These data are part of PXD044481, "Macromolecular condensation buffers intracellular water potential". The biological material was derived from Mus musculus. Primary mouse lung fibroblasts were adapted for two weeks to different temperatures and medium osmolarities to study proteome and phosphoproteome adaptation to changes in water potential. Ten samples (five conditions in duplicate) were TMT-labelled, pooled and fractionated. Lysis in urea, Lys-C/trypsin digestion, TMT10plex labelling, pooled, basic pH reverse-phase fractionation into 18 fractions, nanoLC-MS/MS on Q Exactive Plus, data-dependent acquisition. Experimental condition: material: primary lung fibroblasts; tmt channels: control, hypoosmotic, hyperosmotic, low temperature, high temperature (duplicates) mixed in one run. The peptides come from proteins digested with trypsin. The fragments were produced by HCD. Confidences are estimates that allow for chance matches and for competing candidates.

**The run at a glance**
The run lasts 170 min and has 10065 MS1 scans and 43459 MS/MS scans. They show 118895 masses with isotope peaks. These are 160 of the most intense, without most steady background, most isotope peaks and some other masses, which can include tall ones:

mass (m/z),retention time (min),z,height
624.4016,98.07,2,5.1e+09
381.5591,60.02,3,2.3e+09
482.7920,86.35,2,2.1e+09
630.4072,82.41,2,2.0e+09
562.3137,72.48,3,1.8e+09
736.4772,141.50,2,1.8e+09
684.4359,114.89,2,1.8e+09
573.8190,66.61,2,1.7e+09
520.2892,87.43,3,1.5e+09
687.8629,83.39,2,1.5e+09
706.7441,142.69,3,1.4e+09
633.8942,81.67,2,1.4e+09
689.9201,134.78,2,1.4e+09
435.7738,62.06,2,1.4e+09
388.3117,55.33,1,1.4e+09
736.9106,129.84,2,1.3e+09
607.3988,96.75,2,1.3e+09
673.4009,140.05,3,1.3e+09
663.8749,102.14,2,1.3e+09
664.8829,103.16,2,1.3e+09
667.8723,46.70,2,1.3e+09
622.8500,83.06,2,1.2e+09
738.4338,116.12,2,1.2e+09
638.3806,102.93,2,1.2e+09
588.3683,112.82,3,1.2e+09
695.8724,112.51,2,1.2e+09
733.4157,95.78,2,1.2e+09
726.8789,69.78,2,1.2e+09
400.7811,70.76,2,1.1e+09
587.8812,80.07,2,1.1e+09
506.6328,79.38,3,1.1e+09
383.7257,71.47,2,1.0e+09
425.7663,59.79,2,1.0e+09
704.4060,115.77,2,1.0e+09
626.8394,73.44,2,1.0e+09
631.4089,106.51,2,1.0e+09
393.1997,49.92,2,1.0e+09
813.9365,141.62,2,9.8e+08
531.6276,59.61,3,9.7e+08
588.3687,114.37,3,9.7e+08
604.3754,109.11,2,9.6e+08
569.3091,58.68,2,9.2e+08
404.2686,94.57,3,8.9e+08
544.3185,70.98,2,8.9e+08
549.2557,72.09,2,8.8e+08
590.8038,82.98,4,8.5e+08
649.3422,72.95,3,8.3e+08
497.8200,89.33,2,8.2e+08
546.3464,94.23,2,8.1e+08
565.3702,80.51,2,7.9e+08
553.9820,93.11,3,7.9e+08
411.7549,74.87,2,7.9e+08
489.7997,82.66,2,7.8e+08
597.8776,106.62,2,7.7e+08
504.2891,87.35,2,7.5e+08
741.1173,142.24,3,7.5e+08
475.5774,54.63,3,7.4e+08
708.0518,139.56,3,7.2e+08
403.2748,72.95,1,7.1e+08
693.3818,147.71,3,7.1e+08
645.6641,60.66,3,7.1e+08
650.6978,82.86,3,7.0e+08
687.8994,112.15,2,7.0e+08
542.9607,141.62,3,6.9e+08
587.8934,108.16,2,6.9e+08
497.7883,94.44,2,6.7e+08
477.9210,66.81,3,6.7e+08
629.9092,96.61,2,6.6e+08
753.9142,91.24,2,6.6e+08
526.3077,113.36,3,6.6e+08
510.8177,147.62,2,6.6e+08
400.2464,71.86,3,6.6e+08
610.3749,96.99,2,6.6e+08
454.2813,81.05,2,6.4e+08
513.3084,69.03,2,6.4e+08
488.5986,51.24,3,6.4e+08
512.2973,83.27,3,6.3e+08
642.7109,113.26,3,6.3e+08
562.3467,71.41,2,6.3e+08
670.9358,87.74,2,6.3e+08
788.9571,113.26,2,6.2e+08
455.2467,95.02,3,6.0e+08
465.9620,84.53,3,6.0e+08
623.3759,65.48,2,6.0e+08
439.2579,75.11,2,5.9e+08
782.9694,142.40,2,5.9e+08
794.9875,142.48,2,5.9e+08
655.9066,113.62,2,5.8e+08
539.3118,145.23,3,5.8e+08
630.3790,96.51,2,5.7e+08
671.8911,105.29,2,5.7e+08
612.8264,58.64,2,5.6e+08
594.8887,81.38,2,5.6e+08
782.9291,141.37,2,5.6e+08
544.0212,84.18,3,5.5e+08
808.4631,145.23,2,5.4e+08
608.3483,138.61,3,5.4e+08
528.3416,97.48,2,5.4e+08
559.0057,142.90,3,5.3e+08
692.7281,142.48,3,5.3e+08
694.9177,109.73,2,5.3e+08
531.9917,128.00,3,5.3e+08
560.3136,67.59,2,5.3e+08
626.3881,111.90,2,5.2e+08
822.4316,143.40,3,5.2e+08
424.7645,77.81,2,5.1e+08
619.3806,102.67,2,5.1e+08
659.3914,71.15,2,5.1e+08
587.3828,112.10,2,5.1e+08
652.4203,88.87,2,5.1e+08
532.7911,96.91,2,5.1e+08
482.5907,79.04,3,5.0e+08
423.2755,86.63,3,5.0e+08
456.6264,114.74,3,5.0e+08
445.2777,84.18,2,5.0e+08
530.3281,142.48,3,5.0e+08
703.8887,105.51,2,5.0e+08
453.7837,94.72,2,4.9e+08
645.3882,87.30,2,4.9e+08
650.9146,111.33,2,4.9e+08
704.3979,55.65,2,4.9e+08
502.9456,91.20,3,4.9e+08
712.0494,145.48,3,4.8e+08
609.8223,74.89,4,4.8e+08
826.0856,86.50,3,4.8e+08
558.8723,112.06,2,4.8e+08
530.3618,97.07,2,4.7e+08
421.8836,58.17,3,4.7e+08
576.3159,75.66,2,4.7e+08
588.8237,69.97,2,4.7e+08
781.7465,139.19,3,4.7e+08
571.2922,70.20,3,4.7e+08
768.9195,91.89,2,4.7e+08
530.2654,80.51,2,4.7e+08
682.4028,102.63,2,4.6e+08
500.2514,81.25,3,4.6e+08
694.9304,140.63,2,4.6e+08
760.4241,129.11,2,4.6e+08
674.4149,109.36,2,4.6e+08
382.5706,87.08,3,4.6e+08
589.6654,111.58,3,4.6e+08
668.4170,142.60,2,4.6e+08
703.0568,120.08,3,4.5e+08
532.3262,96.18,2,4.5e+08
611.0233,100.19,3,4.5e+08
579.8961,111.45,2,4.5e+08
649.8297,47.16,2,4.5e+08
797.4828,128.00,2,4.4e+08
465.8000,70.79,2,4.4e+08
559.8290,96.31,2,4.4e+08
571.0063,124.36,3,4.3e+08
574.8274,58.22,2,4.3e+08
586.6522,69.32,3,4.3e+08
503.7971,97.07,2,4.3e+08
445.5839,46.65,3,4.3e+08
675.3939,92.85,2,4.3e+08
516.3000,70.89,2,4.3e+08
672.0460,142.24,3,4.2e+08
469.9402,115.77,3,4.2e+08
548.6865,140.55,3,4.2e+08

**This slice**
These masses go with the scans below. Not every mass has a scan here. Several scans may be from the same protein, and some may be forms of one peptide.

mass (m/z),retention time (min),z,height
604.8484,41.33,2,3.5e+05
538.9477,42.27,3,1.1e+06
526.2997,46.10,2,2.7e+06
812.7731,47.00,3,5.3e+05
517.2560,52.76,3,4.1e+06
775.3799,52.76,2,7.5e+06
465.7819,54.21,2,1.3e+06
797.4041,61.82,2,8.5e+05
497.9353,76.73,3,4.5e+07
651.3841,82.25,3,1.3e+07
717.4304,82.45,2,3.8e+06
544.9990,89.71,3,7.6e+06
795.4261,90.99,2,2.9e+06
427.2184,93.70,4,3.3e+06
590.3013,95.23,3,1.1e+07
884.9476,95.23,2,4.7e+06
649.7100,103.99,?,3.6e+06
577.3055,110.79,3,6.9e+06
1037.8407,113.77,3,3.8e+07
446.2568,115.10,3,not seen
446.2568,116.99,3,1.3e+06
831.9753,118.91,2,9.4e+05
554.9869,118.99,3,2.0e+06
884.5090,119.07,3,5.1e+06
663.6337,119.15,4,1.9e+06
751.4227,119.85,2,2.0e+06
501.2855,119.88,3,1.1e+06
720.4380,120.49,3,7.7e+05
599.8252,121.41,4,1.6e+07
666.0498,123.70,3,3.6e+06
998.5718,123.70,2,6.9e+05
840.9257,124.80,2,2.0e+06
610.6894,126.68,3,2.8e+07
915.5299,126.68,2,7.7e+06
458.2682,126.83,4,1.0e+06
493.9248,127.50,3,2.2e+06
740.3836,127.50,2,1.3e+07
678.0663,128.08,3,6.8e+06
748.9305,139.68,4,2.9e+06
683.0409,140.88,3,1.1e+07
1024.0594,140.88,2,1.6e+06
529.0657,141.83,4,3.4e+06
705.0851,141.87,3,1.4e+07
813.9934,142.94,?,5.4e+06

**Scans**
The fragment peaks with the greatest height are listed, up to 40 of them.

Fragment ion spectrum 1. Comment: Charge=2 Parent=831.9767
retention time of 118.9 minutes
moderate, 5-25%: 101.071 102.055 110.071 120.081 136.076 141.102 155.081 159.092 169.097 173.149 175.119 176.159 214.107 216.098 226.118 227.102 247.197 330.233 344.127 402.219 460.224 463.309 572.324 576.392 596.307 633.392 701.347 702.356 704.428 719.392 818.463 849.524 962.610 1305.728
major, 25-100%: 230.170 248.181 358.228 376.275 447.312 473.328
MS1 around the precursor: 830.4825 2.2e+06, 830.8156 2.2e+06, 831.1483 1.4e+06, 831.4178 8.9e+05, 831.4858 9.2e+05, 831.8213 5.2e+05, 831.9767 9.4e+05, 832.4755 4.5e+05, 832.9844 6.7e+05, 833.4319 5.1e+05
Matched peaks: 376.275 y1+, 463.309 y2+, 576.392 y3+, 849.524 y6+, 962.610 y7+, 1305.728 y10+, 358.228 b1+, 701.347 b4+, 330.233 a1+, 344.127 internal PMD, 101.071 Q immonium, 230.170 cleaved tag
Peptide: (tmt)-QPMDLSSVISK(tmt)
Probability correct: 99%

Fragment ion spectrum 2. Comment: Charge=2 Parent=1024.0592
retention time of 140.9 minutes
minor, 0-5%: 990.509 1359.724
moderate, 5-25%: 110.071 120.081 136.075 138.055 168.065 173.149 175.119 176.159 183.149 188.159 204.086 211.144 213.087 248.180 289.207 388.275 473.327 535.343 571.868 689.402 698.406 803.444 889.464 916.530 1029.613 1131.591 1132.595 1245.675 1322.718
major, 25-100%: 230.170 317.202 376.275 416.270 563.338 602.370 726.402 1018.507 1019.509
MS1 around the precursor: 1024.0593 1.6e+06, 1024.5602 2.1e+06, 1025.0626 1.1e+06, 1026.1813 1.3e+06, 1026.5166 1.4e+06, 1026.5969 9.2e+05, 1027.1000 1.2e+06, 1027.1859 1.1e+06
Matched peaks: 376.275 y1+, 602.370 y3+, 689.402 y4+, 803.444 y5+, 916.530 y6+, 1029.613 y7+, 317.202 b1+, 416.270 b2+, 563.338 b3+, 726.402 b4+, 889.464 b5+, 1018.507 b6+, 1131.591 b7+, 289.207 a1+, 388.275 a2+, 535.343 a3+, 698.406 a4+, 990.509 a6+, 120.081 F immonium, 136.075 Y immonium, 230.170 cleaved tag, 1019.509 b6+ iso1, 1132.595 b7+ iso1
Peptide: (tmt)-SVFYYEILNSPEK(tmt)
Probability correct: 99%

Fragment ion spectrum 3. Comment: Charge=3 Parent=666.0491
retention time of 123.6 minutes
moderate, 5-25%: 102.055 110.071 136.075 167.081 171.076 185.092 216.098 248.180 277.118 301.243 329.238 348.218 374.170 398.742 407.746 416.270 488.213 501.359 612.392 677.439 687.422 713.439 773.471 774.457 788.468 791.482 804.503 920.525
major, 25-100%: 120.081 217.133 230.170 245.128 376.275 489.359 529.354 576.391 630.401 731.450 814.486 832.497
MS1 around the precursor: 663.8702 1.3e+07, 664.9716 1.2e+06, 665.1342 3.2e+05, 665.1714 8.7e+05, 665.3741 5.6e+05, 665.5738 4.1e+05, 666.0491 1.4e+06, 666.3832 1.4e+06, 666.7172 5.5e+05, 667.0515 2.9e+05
Matched peaks: 376.275 y1+, 489.359 y2+, 576.391 y3+, 677.439 y4+, 791.482 y5+, 920.525 y6+, 329.238 b1+, 416.270 b2+, 529.354 b3+, 630.401 b4+, 731.450 b5+, 832.497 b6+, 773.471 y5-H2O+, 774.457 y5-NH3+, 612.392 b4-H2O+, 713.439 b5-H2O+, 814.486 b6-H2O+, 301.243 a1+, 501.359 a3+, 804.503 a6+, 216.098 internal NT, 217.133 internal PF-CO, 245.128 internal PF, 277.118 internal FE, 374.170 internal PFE, 488.213 internal PFEN, 102.055 E immonium, 120.081 F immonium, 230.170 cleaved tag
Peptide: (tmt)-VSITTTPFENTSIK(tmt)
Probability correct: 99%

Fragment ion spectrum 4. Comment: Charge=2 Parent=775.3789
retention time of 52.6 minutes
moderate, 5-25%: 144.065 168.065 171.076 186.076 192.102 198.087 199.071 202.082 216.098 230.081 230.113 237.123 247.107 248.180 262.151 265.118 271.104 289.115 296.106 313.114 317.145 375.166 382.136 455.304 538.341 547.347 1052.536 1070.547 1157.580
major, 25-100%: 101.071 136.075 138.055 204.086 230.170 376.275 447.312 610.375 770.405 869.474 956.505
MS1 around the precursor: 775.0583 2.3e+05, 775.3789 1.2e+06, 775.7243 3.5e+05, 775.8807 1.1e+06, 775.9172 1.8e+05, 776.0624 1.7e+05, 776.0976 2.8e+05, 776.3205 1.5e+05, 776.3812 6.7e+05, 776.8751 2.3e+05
Matched peaks: 376.275 y1+, 447.312 y2+, 610.375 y3+, 770.405 y4+, 869.474 y5+, 956.505 y6+, 1070.547 y7+, 1157.580 y8+, 265.118 b2+, 1052.536 y7-H2O+, 247.107 b2-H2O+, 375.166 b3-H2O+, 237.123 a2+, 198.087 internal QS-H2O, 202.082 internal SN, 216.098 internal QS, 230.113 internal TQ, 271.104 internal SNS-H2O, 289.115 internal SNS, 317.145 internal TQS, 101.071 Q immonium, 136.075 Y immonium, 230.170 cleaved tag
Peptide: YTQSNSVC(cam)YAK(tmt)
Probability correct: 99%

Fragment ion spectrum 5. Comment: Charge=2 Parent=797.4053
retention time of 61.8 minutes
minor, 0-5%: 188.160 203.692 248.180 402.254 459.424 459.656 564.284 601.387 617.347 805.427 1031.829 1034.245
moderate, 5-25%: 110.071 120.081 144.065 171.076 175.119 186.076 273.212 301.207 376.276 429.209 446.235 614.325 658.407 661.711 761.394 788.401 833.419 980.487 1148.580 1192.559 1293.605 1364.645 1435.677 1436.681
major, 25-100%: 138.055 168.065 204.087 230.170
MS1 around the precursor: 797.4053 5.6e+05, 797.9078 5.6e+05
Matched peaks: 175.119 y1+, 446.235 y4+, 614.325 y6+, 761.394 y7+, 1192.559 y12+, 1293.605 y13+, 301.207 b1+, 402.254 b2+, 617.347 b5+, 833.419 b7+, 980.487 b8+, 1148.580 b10+, 429.209 y4-NH3+, 273.212 a1+, 805.427 a7+, 788.401 precursor-H2O++, 120.081 F immonium, 230.170 cleaved tag
Peptide: (tmt)-ATGGTSEFPAPSSR
Probability correct: 99%

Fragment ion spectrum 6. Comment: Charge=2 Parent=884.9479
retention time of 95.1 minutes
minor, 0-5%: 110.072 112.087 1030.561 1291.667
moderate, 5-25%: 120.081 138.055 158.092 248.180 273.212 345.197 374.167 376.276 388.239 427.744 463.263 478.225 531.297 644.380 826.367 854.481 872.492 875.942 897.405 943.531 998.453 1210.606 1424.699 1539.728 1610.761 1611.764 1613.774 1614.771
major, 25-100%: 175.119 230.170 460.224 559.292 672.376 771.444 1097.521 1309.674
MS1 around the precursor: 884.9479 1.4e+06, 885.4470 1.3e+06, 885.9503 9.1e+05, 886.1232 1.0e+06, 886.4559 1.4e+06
Matched peaks: 175.119 y1+, 478.225 y4+, 826.367 y7+, 897.405 y8+, 998.453 y9+, 1097.521 y10+, 1210.606 y11+, 1309.674 y12+, 1424.699 y13+, 345.197 b1+, 460.224 b2+, 559.292 b3+, 672.376 b4+, 771.444 b5+, 872.492 b6+, 943.531 b7+, 1030.561 b8+, 1291.667 b10+, 158.092 y1-NH3+, 374.167 y3-NH3+, 854.481 b6-H2O+, 531.297 a3+, 644.380 a4+, 875.942 precursor-H2O++, 112.087 R-NH3 immonium, 120.081 F immonium, 230.170 cleaved tag
Peptide: (tmt)-DDVIVTASNFSSER
Probability correct: 99%

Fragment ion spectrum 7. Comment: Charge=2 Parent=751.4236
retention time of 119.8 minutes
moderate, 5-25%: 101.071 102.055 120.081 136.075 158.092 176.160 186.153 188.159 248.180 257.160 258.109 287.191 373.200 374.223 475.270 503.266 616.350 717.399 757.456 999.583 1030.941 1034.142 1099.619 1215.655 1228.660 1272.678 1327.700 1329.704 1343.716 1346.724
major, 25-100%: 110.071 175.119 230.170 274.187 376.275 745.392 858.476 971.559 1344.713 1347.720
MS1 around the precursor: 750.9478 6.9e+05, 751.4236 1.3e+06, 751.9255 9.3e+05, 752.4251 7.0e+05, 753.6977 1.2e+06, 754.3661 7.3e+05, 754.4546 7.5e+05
Matched peaks: 175.119 y1+, 274.187 y2+, 757.456 y6+, 999.583 y8+, 1215.655 y10+, 287.191 b1+, 374.223 b2+, 503.266 b3+, 616.350 b4+, 745.392 b5+, 858.476 b6+, 971.559 b7+, 1099.619 b8+, 1228.660 b9+, 158.092 y1-NH3+, 257.160 y2-NH3+, 475.270 a3+, 717.399 a5+, 258.109 internal QE, 101.071 Q immonium, 102.055 E immonium, 230.170 cleaved tag
Peptide: (tmt)-GSELELLQEVR
Probability correct: 99%

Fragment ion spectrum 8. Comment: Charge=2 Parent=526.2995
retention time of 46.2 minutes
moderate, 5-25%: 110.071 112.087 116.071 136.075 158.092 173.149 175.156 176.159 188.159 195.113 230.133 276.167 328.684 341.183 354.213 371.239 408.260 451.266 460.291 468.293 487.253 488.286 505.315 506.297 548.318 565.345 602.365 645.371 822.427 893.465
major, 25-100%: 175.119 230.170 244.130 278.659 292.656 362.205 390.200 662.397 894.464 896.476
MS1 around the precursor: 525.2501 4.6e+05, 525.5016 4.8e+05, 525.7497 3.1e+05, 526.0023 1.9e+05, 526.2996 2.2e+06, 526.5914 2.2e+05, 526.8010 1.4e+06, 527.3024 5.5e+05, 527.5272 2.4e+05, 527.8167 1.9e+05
Matched peaks: 175.119 y1+, 371.239 y3+, 468.293 y4+, 565.345 y5+, 662.397 y6+, 390.200 b1+, 487.253 b2+, 158.092 y1-NH3+, 354.213 y3-NH3+, 451.266 y4-NH3+, 548.318 y5-NH3+, 645.371 y6-NH3+, 362.205 a1+, 195.113 internal PP, 488.286 internal PPPPV, 112.087 R-NH3 immonium, 230.170 cleaved tag
Peptide: (tmt)-C(cam)PPPPVR
Probability correct: 98%

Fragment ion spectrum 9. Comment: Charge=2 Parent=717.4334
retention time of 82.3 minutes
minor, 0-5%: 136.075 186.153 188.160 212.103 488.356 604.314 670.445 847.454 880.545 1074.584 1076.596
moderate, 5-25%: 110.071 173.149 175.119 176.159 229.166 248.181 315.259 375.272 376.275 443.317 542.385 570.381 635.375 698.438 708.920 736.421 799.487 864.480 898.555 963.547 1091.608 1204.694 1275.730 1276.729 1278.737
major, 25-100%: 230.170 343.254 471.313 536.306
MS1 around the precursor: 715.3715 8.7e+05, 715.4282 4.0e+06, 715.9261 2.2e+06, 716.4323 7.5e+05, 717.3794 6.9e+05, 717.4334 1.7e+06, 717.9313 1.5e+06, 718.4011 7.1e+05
Matched peaks: 376.275 y1+, 536.306 y2+, 635.375 y3+, 736.421 y4+, 864.480 y5+, 963.547 y6+, 1091.608 y7+, 343.254 b1+, 471.313 b2+, 570.381 b3+, 698.438 b4+, 799.487 b5+, 898.555 b6+, 847.454 y5-NH3+, 1074.584 y7-NH3+, 880.545 b6-H2O+, 315.259 a1+, 443.317 a2+, 542.385 a3+, 670.445 a4+, 708.920 precursor-NH3++, 230.170 cleaved tag
Peptide: (tmt)-LQVQTVC(cam)K(tmt)
Probability correct: 99%

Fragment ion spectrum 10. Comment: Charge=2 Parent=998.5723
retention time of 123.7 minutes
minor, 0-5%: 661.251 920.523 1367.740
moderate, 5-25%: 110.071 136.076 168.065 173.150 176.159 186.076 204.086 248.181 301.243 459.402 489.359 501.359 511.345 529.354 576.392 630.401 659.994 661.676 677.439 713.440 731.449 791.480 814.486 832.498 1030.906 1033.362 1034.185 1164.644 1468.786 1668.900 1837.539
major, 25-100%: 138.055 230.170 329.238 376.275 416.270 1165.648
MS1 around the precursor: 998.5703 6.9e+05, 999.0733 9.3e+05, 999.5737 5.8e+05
The same neutral mass as scan 3, at another charge and at about the same time. Shared peaks include that scan's b5+, b6+, y1+, y2+, y3+, y4+, y5+ and y6+.
Matched peaks: 376.275 y1+, 489.359 y2+, 576.392 y3+, 677.439 y4+, 791.480 y5+, 920.523 y6+, 1164.644 y8+, 329.238 b1+, 416.270 b2+, 529.354 b3+, 630.401 b4+, 731.449 b5+, 832.498 b6+, 511.345 b3-H2O+, 713.440 b5-H2O+, 814.486 b6-H2O+, 301.243 a1+, 501.359 a3+, 230.170 cleaved tag, 1165.648 y8+ iso1
Peptide: (tmt)-VSITTTPFENTSIK(tmt)
Probability correct: 99%

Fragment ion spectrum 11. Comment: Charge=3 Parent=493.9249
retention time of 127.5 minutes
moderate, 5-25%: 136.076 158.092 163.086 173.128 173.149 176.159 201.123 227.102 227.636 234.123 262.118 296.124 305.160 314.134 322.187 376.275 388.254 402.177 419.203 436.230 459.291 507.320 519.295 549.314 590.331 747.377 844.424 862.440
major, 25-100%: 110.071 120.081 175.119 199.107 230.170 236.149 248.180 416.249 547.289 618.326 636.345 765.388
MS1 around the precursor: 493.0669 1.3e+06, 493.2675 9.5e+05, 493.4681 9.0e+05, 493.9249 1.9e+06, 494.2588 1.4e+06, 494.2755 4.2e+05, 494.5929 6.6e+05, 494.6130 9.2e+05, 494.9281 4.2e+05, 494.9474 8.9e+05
Matched peaks: 175.119 y1+, 322.187 y2+, 436.230 y3+, 549.314 y4+, 636.345 y5+, 765.388 y6+, 862.440 y7+, 416.249 b1+, 547.289 b2+, 618.326 b3+, 844.424 b5+, 158.092 y1-NH3+, 305.160 y2-NH3+, 419.203 y3-NH3+, 747.377 y6-H2O+, 388.254 a1+, 519.295 a2+, 590.331 a3+, 173.128 internal SI-CO, 199.107 internal PE-CO, 201.123 internal SI, 227.102 internal PE, 234.123 internal NF-CO, 262.118 internal NF, 296.124 internal PES-H2O, 314.134 internal PES, 120.081 F immonium, 230.170 cleaved tag
Peptide: (tmt)-WMAPESINFR
Probability correct: 99%

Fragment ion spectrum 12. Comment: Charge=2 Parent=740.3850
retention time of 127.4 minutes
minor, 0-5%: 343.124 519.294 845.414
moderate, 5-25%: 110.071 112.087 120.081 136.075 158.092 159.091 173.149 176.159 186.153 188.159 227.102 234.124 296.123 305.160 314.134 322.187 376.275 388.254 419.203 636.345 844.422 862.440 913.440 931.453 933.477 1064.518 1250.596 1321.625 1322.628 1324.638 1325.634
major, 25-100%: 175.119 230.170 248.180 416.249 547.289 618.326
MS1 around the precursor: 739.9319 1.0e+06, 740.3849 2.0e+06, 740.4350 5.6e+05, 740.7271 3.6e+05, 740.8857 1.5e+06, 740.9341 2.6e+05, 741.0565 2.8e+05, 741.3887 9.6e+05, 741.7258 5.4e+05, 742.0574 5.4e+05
Same neutral mass as scan 11, in a different charge state and at about the same time. Shared peaks include that scan's b1+, b2+, b3+, b5+, y1+, y2+, y5+ and y7+.
Matched peaks: 175.119 y1+, 322.187 y2+, 636.345 y5+, 862.440 y7+, 933.477 y8+, 1064.518 y9+, 416.249 b1+, 547.289 b2+, 618.326 b3+, 844.422 b5+, 931.453 b6+, 158.092 y1-NH3+, 305.160 y2-NH3+, 419.203 y3-NH3+, 845.414 y7-NH3+, 913.440 b6-H2O+, 388.254 a1+, 519.294 a2+, 227.102 internal PE, 296.123 internal PES-H2O, 314.134 internal PES, 112.087 R-NH3 immonium, 120.081 F immonium, 159.091 W immonium, 230.170 cleaved tag
Peptide: (tmt)-WMAPESINFR
Probability correct: 99%

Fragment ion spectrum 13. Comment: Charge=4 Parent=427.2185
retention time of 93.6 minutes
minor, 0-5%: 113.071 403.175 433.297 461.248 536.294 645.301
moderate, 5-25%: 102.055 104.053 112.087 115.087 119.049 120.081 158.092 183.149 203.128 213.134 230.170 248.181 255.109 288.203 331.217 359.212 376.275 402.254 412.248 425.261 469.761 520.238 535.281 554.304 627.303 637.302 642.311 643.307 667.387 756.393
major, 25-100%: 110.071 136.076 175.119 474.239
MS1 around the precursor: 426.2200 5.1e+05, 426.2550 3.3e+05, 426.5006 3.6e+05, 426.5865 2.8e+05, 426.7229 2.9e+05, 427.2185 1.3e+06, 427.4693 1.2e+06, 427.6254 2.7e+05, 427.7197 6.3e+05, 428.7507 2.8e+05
Matched peaks: 175.119 y1+, 288.203 y2+, 425.261 y3+, 213.134 y3++, 554.304 y4+, 667.387 y5+, 412.248 y6++, 469.761 y7++, 535.281 y8++, 359.212 b1+, 474.239 b2+, 637.302 b3+, 520.238 b6++, 158.092 y1-NH3+, 536.294 y4-H2O+, 461.248 y7-NH3++, 331.217 a1+, 403.175 internal MDR, 102.055 E immonium, 104.053 M immonium, 110.071 H immonium, 112.087 R-NH3 immonium, 136.076 Y immonium, 230.170 cleaved tag
Peptide: (tmt)-EDYMDRLEHLR
Probability correct: 99%

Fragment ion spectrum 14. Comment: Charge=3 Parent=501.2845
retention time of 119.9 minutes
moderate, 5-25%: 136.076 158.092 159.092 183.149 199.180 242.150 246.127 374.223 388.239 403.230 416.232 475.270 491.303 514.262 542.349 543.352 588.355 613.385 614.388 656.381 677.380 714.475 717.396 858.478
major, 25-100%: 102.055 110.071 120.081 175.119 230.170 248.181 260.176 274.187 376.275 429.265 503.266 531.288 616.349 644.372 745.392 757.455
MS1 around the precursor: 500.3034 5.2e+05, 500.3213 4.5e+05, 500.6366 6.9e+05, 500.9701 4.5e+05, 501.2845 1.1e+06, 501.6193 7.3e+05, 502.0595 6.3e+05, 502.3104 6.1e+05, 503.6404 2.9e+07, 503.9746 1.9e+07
Same neutral mass as scan 7, in a different charge state and at about the same time. Shared peaks include scan 7's b2+, b3+, b4+, b5+, b6+, y1+, y2+ and y6+.
Matched peaks: 175.119 y1+, 274.187 y2+, 403.230 y3+, 531.288 y4+, 644.372 y5+, 757.455 y6+, 374.223 b2+, 503.266 b3+, 616.349 b4+, 745.392 b5+, 858.478 b6+, 158.092 y1-NH3+, 514.262 y4-NH3+, 475.270 a3+, 588.355 a4+, 717.396 a5+, 242.150 internal LQ, 102.055 E immonium, 230.170 cleaved tag
Peptide: (tmt)-GSELELLQEVR
Probability correct: 99%

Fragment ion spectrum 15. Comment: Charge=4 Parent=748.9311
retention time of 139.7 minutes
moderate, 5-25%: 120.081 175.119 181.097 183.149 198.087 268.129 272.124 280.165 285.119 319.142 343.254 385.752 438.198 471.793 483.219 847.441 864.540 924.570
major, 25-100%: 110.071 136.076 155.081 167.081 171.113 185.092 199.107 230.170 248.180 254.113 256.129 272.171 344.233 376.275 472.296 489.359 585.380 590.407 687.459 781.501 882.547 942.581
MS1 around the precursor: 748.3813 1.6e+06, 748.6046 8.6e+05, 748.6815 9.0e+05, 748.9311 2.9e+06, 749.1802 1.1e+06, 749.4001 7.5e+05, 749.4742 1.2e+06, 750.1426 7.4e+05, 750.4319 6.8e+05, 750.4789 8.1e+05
Matched peaks: 376.275 y1+, 489.359 y2+, 590.407 y3+, 687.459 y4+, 344.233 y4++, 942.581 y7+, 471.793 y7++, 343.254 b1+, 472.296 b2+, 585.380 b3+, 781.501 b5+, 882.547 b6+, 385.752 y5-H2O++, 924.570 y7-H2O+, 864.540 b6-H2O+, 155.081 internal PG, 167.081 internal PS-H2O, 171.113 internal TP-CO, 181.097 internal TP-H2O, 185.092 internal PS, 199.107 internal TP, 254.113 internal PSS-H2O, 256.129 internal PGT, 272.124 internal PSS, 230.170 cleaved tag
Peptide: (tmt)-IEIPVTPTSQSVPSSPSIPGTPTLK(tmt) as its M+1 isotope
Probability correct: 90%

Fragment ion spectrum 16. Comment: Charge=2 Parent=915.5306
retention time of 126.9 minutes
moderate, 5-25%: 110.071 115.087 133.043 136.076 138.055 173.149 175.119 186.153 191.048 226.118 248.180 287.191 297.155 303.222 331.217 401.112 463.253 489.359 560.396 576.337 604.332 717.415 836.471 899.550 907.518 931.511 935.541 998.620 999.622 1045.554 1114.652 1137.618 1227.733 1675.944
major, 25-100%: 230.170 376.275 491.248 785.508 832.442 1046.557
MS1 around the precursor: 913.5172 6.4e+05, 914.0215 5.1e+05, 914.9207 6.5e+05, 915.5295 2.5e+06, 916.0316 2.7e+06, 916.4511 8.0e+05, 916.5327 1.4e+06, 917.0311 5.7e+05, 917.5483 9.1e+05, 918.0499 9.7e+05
Matched peaks: 376.275 y1+, 489.359 y2+, 560.396 y3+, 785.508 y5+, 899.550 y6+, 998.620 y7+, 331.217 b1+, 491.248 b2+, 604.332 b3+, 717.415 b4+, 832.442 b5+, 931.511 b6+, 1045.554 b7+, 303.222 a1+, 463.253 a2+, 576.337 a3+, 226.118 internal PQ, 297.155 internal PQA, 133.043 C(cam) immonium, 230.170 cleaved tag, 999.622 y7+ iso1
Peptide: (tmt)-TC(cam)ILDVNPQALK(tmt)
Probability correct: 99%

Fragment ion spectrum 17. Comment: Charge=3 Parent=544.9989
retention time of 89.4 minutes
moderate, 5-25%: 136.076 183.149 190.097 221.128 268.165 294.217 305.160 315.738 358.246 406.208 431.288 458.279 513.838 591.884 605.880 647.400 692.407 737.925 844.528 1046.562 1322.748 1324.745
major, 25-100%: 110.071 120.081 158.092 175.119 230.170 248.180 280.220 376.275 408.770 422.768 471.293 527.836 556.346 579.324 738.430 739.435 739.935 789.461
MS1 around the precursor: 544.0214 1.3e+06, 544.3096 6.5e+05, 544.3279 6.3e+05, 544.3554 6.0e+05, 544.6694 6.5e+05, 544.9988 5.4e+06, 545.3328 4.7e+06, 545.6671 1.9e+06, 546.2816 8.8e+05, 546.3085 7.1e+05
Matched peaks: 175.119 y1+, 579.324 y5+, 692.407 y6+, 789.461 y7+, 1046.562 y10+, 294.217 b1++, 358.246 b3++, 844.528 b4+, 422.768 b4++, 471.293 b5++, 527.836 b6++, 556.346 b7++, 605.880 b8++, 158.092 y1-NH3+, 305.160 y2-NH3+, 406.208 y3-NH3+, 647.400 b9-H2O++, 268.165 internal PLG, 120.081 F immonium, 230.170 cleaved tag
Peptide: (tmt)-K(tmt)AGEPLGVTFR
Probability correct: 99%

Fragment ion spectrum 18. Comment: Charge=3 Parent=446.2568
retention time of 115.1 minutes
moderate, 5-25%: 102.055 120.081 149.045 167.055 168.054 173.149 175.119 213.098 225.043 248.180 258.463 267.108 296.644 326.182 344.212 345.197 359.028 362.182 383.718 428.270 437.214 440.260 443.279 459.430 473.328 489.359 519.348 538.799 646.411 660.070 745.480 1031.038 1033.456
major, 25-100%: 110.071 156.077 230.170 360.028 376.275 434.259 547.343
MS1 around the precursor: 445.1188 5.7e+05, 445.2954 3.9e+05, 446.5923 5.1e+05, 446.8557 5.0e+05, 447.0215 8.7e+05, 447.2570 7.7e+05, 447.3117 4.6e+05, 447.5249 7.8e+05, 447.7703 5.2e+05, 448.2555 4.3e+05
Matched peaks: 156.077 y1+, 213.098 y2+, 326.182 y3+, 296.644 y5++, 434.259 b2+, 547.343 b3+, 646.411 b4+, 745.480 b5+, 437.214 y4-H2O+, 519.348 a3+, 267.108 internal HE, 102.055 E immonium, 110.071 H immonium, 120.081 F immonium, 230.170 cleaved tag
Peptide: (tmt)-FGIVVHELGH
Probability correct: 99%

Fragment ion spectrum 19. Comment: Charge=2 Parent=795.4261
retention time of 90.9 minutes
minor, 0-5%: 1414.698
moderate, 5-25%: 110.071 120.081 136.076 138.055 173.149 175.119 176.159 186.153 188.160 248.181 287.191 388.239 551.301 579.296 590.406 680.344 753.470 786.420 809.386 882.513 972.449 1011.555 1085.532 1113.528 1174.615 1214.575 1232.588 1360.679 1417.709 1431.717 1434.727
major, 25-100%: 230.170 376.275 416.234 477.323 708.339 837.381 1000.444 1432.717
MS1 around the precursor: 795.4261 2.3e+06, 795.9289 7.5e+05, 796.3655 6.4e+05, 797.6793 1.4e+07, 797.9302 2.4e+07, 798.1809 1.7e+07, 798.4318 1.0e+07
Matched peaks: 376.275 y1+, 477.323 y2+, 590.406 y3+, 753.470 y4+, 882.513 y5+, 1011.555 y6+, 1174.615 y7+, 287.191 b1+, 416.234 b2+, 579.296 b3+, 708.339 b4+, 837.381 b5+, 1000.444 b6+, 1113.528 b7+, 1214.575 b8+, 388.239 a2+, 551.301 a3+, 680.344 a4+, 809.386 a5+, 972.449 a6+, 1085.532 a7+, 786.420 precursor-H2O++, 136.076 Y immonium, 230.170 cleaved tag
Peptide: (tmt)-GEYEEYITK(tmt)
Probability correct: 99%

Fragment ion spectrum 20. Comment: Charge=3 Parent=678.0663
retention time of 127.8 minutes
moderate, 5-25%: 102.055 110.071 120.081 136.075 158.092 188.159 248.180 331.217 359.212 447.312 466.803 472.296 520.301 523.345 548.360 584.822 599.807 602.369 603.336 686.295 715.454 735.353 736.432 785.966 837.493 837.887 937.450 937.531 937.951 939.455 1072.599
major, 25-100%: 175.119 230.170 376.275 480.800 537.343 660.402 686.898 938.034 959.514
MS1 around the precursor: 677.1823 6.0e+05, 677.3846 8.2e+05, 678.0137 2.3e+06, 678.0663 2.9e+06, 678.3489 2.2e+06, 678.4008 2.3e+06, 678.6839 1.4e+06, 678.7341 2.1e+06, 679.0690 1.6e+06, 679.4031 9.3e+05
Matched peaks: 175.119 y1+, 660.402 y6+, 959.514 y9+, 1072.599 y10+, 837.493 y13++, 359.212 b1+, 472.296 b2+, 603.336 b3+, 480.800 b4++, 537.343 b5++, 686.898 b8++, 736.432 b9++, 785.966 b10++, 158.092 y1-NH3+, 331.217 a1+, 102.055 E immonium, 230.170 cleaved tag
Peptide: (tmt)-ELMK(tmt)LPSDVVTSVR
Probability correct: 99%

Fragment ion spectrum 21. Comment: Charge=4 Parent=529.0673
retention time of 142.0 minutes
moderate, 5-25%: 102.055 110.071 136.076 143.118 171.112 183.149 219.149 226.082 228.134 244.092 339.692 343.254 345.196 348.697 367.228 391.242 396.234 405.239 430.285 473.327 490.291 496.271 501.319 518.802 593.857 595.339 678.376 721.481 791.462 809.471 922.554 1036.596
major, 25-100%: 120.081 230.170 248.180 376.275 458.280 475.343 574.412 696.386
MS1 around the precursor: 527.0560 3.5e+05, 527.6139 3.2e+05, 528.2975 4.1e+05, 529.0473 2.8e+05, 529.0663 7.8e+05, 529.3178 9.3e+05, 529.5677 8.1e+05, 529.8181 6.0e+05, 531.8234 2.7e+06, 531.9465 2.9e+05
Matched peaks: 376.275 y1+, 475.343 y2+, 574.412 y3+, 721.481 y4+, 367.228 b1+, 496.271 b2+, 595.339 b3+, 696.386 b4+, 348.697 b4++, 809.471 b5+, 405.239 b5++, 922.554 b6+, 490.291 b7++, 1036.596 b8+, 518.802 b8++, 678.376 b4-H2O+, 339.692 b4-H2O++, 791.462 b5-H2O+, 396.234 b5-H2O++, 143.118 internal LG-CO, 171.112 internal LG, 226.082 internal NE-H2O, 228.134 internal LN, 244.092 internal NE, 102.055 E immonium, 110.071 H immonium, 120.081 F immonium, 230.170 cleaved tag
Peptide: (tmt)-HEVTILGGLNEFVVK(tmt)
Probability correct: 99%

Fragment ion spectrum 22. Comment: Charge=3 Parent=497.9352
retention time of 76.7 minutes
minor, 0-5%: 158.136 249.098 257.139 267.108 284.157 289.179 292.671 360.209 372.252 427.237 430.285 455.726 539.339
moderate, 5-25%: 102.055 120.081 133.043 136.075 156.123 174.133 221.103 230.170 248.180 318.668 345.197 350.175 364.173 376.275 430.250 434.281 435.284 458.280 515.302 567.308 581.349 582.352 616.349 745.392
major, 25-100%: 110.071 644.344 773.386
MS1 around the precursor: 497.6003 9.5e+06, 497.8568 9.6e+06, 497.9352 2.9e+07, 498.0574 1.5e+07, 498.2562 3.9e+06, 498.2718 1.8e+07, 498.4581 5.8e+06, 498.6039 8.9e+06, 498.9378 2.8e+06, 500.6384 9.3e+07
Matched peaks: none
Peptide: unassigned

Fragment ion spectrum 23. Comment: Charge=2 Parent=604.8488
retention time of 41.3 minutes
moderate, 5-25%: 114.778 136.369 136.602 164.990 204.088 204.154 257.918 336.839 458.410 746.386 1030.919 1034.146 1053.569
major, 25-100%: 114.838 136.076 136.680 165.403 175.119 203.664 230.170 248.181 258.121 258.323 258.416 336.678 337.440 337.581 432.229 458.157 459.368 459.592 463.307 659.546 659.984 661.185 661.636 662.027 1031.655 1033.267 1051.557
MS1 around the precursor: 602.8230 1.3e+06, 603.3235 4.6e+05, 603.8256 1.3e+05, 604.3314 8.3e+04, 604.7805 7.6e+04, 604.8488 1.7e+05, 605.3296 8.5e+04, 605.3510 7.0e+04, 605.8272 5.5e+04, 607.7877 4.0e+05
Matched peaks: none
Peptide: not identified

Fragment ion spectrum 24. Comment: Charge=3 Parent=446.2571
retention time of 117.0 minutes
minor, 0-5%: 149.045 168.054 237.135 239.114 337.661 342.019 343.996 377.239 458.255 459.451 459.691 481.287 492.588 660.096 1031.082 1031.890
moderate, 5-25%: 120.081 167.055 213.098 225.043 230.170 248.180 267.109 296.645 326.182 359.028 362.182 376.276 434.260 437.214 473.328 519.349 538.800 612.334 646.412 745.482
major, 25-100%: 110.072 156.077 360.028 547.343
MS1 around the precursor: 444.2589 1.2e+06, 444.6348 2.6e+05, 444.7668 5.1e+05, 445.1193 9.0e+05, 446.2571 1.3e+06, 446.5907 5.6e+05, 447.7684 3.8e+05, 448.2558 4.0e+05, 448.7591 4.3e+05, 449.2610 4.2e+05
Same precursor as scan 18, but 2 min later. The peaks in common include that scan's b2+, b3+, b4+, b5+, y1+, y2+, y3+ and y5++.
Matched peaks: 156.077 y1+, 213.098 y2+, 326.182 y3+, 296.645 y5++, 377.239 b1+, 434.260 b2+, 547.343 b3+, 646.412 b4+, 745.482 b5+, 437.214 y4-H2O+, 519.349 a3+, 237.135 internal VH, 239.114 internal HE-CO, 267.109 internal HE, 110.072 H immonium, 120.081 F immonium, 230.170 cleaved tag
Peptide: (tmt)-FGIVVHELGH
Probability correct: 99%

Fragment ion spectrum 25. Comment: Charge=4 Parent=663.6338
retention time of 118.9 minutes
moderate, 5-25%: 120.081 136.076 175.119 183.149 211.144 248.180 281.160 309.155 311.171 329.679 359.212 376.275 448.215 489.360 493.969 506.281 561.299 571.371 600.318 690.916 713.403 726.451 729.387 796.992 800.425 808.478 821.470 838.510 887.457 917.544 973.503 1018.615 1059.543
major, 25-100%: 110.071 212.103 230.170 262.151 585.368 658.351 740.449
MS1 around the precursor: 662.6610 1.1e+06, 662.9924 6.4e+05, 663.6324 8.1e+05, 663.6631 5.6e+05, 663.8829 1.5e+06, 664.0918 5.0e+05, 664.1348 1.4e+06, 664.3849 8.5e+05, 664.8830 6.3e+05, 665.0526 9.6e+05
Matched peaks: 175.119 y1+, 262.151 y2+, 448.215 y4+, 561.299 y5+, 658.351 y6+, 329.679 y6++, 729.387 y7+, 800.425 y8+, 887.457 y9+, 1059.543 y11+, 359.212 b1+, 600.318 b4+, 713.403 b5+, 585.368 b7++, 690.916 b9++, 740.449 b10++, 796.992 b11++, 838.510 b12-H2O++, 917.544 b14-H2O++, 183.149 internal PL-CO, 211.144 internal PL, 212.103 internal PN, 311.171 internal PNV, 230.170 cleaved tag
Peptide: (tmt)-EPGSIVK(tmt)PNVLTASAAPLADSR
Probability correct: 99%

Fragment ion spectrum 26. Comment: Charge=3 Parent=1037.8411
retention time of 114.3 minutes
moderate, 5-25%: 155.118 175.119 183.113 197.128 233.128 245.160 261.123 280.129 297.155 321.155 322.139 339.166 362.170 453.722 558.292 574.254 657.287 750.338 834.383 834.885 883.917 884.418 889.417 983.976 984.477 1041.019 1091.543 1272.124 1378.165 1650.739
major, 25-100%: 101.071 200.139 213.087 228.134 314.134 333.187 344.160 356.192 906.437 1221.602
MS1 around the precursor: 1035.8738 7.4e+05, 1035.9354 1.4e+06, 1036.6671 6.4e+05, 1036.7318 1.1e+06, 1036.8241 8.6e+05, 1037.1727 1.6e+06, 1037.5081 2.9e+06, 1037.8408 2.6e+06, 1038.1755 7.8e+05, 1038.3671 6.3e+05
Matched peaks: none
Peptide: no confident match

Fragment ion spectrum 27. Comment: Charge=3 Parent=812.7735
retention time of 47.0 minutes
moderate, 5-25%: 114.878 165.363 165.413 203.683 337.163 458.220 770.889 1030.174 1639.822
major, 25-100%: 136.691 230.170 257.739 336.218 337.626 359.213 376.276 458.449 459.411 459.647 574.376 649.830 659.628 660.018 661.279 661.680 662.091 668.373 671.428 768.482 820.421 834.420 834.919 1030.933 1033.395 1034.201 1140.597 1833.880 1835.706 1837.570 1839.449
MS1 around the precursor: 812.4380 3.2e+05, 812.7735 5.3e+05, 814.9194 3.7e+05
Matched peaks: 376.276 y1+, 574.376 y3+, 671.428 y4+, 336.218 y4++, 768.482 y5+, 359.213 b1+, 834.420 b14++, 230.170 cleaved tag, 834.919 b14++ iso1
Peptide: (tmt)-EQTSQRPGGSGPQQPPPTK(tmt) as its M+1 isotope
Probability correct: 90%

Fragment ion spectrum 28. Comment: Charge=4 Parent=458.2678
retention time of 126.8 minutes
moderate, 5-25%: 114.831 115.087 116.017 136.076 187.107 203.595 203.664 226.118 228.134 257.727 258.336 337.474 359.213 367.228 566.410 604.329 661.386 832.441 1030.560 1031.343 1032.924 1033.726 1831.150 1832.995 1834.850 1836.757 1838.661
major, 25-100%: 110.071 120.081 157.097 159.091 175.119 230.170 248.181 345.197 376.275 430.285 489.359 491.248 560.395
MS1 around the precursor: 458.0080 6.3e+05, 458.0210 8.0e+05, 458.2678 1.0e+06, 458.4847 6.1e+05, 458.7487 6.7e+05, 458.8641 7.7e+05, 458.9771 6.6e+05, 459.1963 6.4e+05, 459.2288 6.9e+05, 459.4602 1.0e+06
Same neutral mass as scan 16, at another charge and at about the same time. Recurring here: that scan's b2+, b3+, b5+, y1+, y2+ and y3+.
Matched peaks: 376.275 y1+, 489.359 y2+, 560.395 y3+, 491.248 b2+, 604.329 b3+, 832.441 b5+, 230.170 cleaved tag
Peptide: (tmt)-TC(cam)ILDVNPQALK(tmt)
Probability correct: 99%

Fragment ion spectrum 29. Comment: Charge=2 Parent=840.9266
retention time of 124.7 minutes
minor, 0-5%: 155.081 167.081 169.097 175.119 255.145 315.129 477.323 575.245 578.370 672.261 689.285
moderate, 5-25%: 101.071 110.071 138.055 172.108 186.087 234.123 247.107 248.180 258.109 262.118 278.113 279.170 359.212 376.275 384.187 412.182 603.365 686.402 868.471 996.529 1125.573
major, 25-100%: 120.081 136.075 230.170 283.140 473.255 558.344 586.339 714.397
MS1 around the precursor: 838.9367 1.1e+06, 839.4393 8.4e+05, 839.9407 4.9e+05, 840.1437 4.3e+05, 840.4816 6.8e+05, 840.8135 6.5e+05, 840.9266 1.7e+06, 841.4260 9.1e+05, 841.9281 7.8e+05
Matched peaks: 279.170 y2+, 359.212 b1+, 473.255 b2+, 586.339 b3+, 714.397 b4+, 868.471 b6+, 996.529 b7+, 1125.573 b8+, 558.344 a3+, 686.402 a4+, 155.081 internal PG, 186.087 internal GQ, 234.123 internal NF-CO, 258.109 internal QE, 262.118 internal NF, 278.113 internal YN, 283.140 internal QPG, 315.129 internal GQE, 412.182 internal PGQE, 575.245 internal PGQEY, 689.285 internal PGQEYN, 101.071 Q immonium, 120.081 F immonium, 136.075 Y immonium, 230.170 cleaved tag
Peptide: (tmt)-ENIQPGQEYNFL
Probability correct: 99%

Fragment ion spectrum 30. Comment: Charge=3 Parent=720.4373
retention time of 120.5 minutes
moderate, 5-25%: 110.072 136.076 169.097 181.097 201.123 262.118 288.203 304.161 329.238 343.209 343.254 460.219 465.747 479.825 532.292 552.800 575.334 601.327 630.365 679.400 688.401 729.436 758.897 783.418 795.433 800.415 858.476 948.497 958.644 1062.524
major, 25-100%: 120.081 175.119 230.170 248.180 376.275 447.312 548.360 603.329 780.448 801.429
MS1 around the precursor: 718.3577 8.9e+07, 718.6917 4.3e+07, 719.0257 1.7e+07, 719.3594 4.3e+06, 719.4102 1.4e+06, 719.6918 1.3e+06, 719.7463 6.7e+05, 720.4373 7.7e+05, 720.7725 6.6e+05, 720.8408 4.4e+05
Matched peaks: 376.275 y1+, 958.644 y4+, 479.825 y4++, 343.254 b1+, 630.365 b4+, 729.436 b5+, 858.476 b6+, 120.081 F immonium, 230.170 cleaved tag
Peptide: (tmt)-LSAEVEPFVPQK(tmt)K(tmt)
Probability correct: 99%

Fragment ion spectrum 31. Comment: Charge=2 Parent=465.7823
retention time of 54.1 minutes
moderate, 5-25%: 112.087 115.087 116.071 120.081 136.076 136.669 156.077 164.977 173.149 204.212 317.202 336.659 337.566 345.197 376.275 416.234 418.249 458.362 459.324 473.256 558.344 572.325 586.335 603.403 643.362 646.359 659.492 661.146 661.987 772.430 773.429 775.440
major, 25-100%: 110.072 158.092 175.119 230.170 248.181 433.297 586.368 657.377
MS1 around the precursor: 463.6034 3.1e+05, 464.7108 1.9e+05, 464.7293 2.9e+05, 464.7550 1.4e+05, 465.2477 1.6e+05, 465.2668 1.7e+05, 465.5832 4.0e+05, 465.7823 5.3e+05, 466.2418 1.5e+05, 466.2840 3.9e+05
Matched peaks: 175.119 y1+, 586.368 y6+, 345.197 b1+, 416.234 b2+, 473.256 b3+, 586.335 b4+, 657.377 b5+, 158.092 y1-NH3+, 317.202 a1+, 558.344 a4+, 112.087 R-NH3 immonium, 230.170 cleaved tag
Peptide: (tmt)-DAGLAVR
Probability correct: 98%

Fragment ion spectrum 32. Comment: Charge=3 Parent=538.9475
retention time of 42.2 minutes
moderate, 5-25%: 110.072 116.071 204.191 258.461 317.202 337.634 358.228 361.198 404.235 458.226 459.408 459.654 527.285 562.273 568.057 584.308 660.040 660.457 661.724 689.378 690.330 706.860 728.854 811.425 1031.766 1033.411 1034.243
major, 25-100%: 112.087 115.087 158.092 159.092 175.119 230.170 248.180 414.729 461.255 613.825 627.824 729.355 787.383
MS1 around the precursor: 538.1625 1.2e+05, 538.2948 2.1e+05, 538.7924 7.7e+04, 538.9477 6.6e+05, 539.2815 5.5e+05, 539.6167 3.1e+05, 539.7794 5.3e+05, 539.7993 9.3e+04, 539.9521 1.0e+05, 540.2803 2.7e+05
Matched peaks: 175.119 y1+, 361.198 y2+, 562.273 y4+, 690.330 y5+, 787.383 y6+, 317.202 b1+, 404.235 b2+, 461.255 b3+, 414.729 b6++, 527.285 b8++, 584.308 b9++, 627.824 b10++, 158.092 y1-NH3+, 811.425 b6-NH3+, 112.087 R-NH3 immonium, 159.092 W immonium, 230.170 cleaved tag
Peptide: (tmt)-SSGPNRPQNSWR
Probability correct: 99%

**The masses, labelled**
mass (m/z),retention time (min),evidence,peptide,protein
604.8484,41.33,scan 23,no label,-
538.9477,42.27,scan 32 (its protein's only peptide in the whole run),(tmt)-SSGPNRPQNSWR,Atg2a (rests on one peptide)
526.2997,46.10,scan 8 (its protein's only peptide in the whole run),(tmt)-C(cam)PPPPVR,Mrpl44 (rests on one peptide)
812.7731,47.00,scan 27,(tmt)-EQTSQRPGGSGPQQPPPTK(tmt) as its M+1 isotope,Mast4
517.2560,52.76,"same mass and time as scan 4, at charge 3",YTQSNSVC(cam)YAK(tmt),Atic
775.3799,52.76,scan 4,YTQSNSVC(cam)YAK(tmt),Atic
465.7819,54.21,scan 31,(tmt)-DAGLAVR,Atic
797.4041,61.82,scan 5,(tmt)-ATGGTSEFPAPSSR,Mast4
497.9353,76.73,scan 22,no label,-
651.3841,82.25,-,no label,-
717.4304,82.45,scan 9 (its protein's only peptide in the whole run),(tmt)-LQVQTVC(cam)K(tmt),Zw10 (rests on one peptide)
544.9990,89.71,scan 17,(tmt)-K(tmt)AGEPLGVTFR,Pals2
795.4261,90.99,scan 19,(tmt)-GEYEEYITK(tmt),Oat
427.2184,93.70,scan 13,(tmt)-EDYMDRLEHLR,Pcif1
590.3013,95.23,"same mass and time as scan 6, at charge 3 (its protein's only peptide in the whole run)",(tmt)-DDVIVTASNFSSER,Gtpbp1 (rests on one peptide)
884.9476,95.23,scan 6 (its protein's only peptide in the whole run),(tmt)-DDVIVTASNFSSER,Gtpbp1 (rests on one peptide)
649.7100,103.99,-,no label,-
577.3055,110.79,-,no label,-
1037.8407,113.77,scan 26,no label,-
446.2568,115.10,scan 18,(tmt)-FGIVVHELGH,Tll1 (or a close relative)
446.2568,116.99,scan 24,(tmt)-FGIVVHELGH,Tll1 (or a close relative)
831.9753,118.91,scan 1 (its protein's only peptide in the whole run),(tmt)-QPMDLSSVISK(tmt),Atad2 (rests on one peptide)
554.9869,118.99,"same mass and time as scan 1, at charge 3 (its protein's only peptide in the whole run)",(tmt)-QPMDLSSVISK(tmt),Atad2 (rests on one peptide)
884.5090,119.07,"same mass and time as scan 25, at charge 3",(tmt)-EPGSIVK(tmt)PNVLTASAAPLADSR,Ppp1r12c
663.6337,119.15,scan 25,(tmt)-EPGSIVK(tmt)PNVLTASAAPLADSR,Ppp1r12c
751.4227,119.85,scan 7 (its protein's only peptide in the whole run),(tmt)-GSELELLQEVR,Trim21 (rests on one peptide)
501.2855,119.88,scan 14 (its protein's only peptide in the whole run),(tmt)-GSELELLQEVR,Trim21 (rests on one peptide)
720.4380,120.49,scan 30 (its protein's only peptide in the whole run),(tmt)-LSAEVEPFVPQK(tmt)K(tmt),Secisbp2l (rests on one peptide)
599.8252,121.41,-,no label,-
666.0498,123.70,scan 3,(tmt)-VSITTTPFENTSIK(tmt),Mast4
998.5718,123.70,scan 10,(tmt)-VSITTTPFENTSIK(tmt),Mast4
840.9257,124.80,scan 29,(tmt)-ENIQPGQEYNFL,Tll1 (or a close relative)
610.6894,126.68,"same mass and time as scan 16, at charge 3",(tmt)-TC(cam)ILDVNPQALK(tmt),Pals2
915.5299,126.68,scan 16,(tmt)-TC(cam)ILDVNPQALK(tmt),Pals2
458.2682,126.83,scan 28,(tmt)-TC(cam)ILDVNPQALK(tmt),Pals2
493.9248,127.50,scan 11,(tmt)-WMAPESINFR,Ptk2
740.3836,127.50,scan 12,(tmt)-WMAPESINFR,Ptk2
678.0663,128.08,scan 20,(tmt)-ELMK(tmt)LPSDVVTSVR,Oat
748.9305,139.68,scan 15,(tmt)-IEIPVTPTSQSVPSSPSIPGTPTLK(tmt) as its M+1 isotope,Pcif1
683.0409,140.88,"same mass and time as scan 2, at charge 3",(tmt)-SVFYYEILNSPEK(tmt),Ywhaz (or a close relative)
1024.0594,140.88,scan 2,(tmt)-SVFYYEILNSPEK(tmt),Ywhaz (or a close relative)
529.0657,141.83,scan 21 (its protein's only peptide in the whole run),(tmt)-HEVTILGGLNEFVVK(tmt),Ube2h (rests on one peptide)
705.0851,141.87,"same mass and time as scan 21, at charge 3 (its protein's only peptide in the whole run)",(tmt)-HEVTILGGLNEFVVK(tmt),Ube2h (rests on one peptide)
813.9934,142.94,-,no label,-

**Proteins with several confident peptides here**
- Scans 3, 5, 10 and 27: 3 peptides of Microtubule-associated serine/threonine-protein kinase 4 (Mast4, Q811L6). These scans cover residues 1219-1232, 2113-2131 and 2484-2497 of its 2618 residues.
- Scans 4 and 31: 2 peptides of Bifunctional purine biosynthesis protein ATIC (Atic, Q9CWJ9). These scans cover residues 43-49 and 427-437 of its 592 residues.
- Scans 13 and 15: 2 peptides of mRNA (2'-O-methyladenosine-N(6)-)-methyltransferase (Pcif1, P59114). These scans cover residues 130-154 and 331-341 of its 706 residues.
- Scans 16, 17 and 28: 2 peptides of Protein PALS2 (Pals2, Q9JLB0). These scans cover residues 135-145 and 444-455 of its 553 residues.
- Scans 18, 24 and 29: 2 peptides of Tolloid-like protein 1 (Tll1, Q62381). These scans cover residues 235-244 and 266-277 of its 1013 residues. Each could also come from a close relative.
- Scans 19 and 20: 2 peptides of Ornithine aminotransferase, mitochondrial (Oat, P29758). These scans cover residues 121-129 and 359-372 of its 439 residues.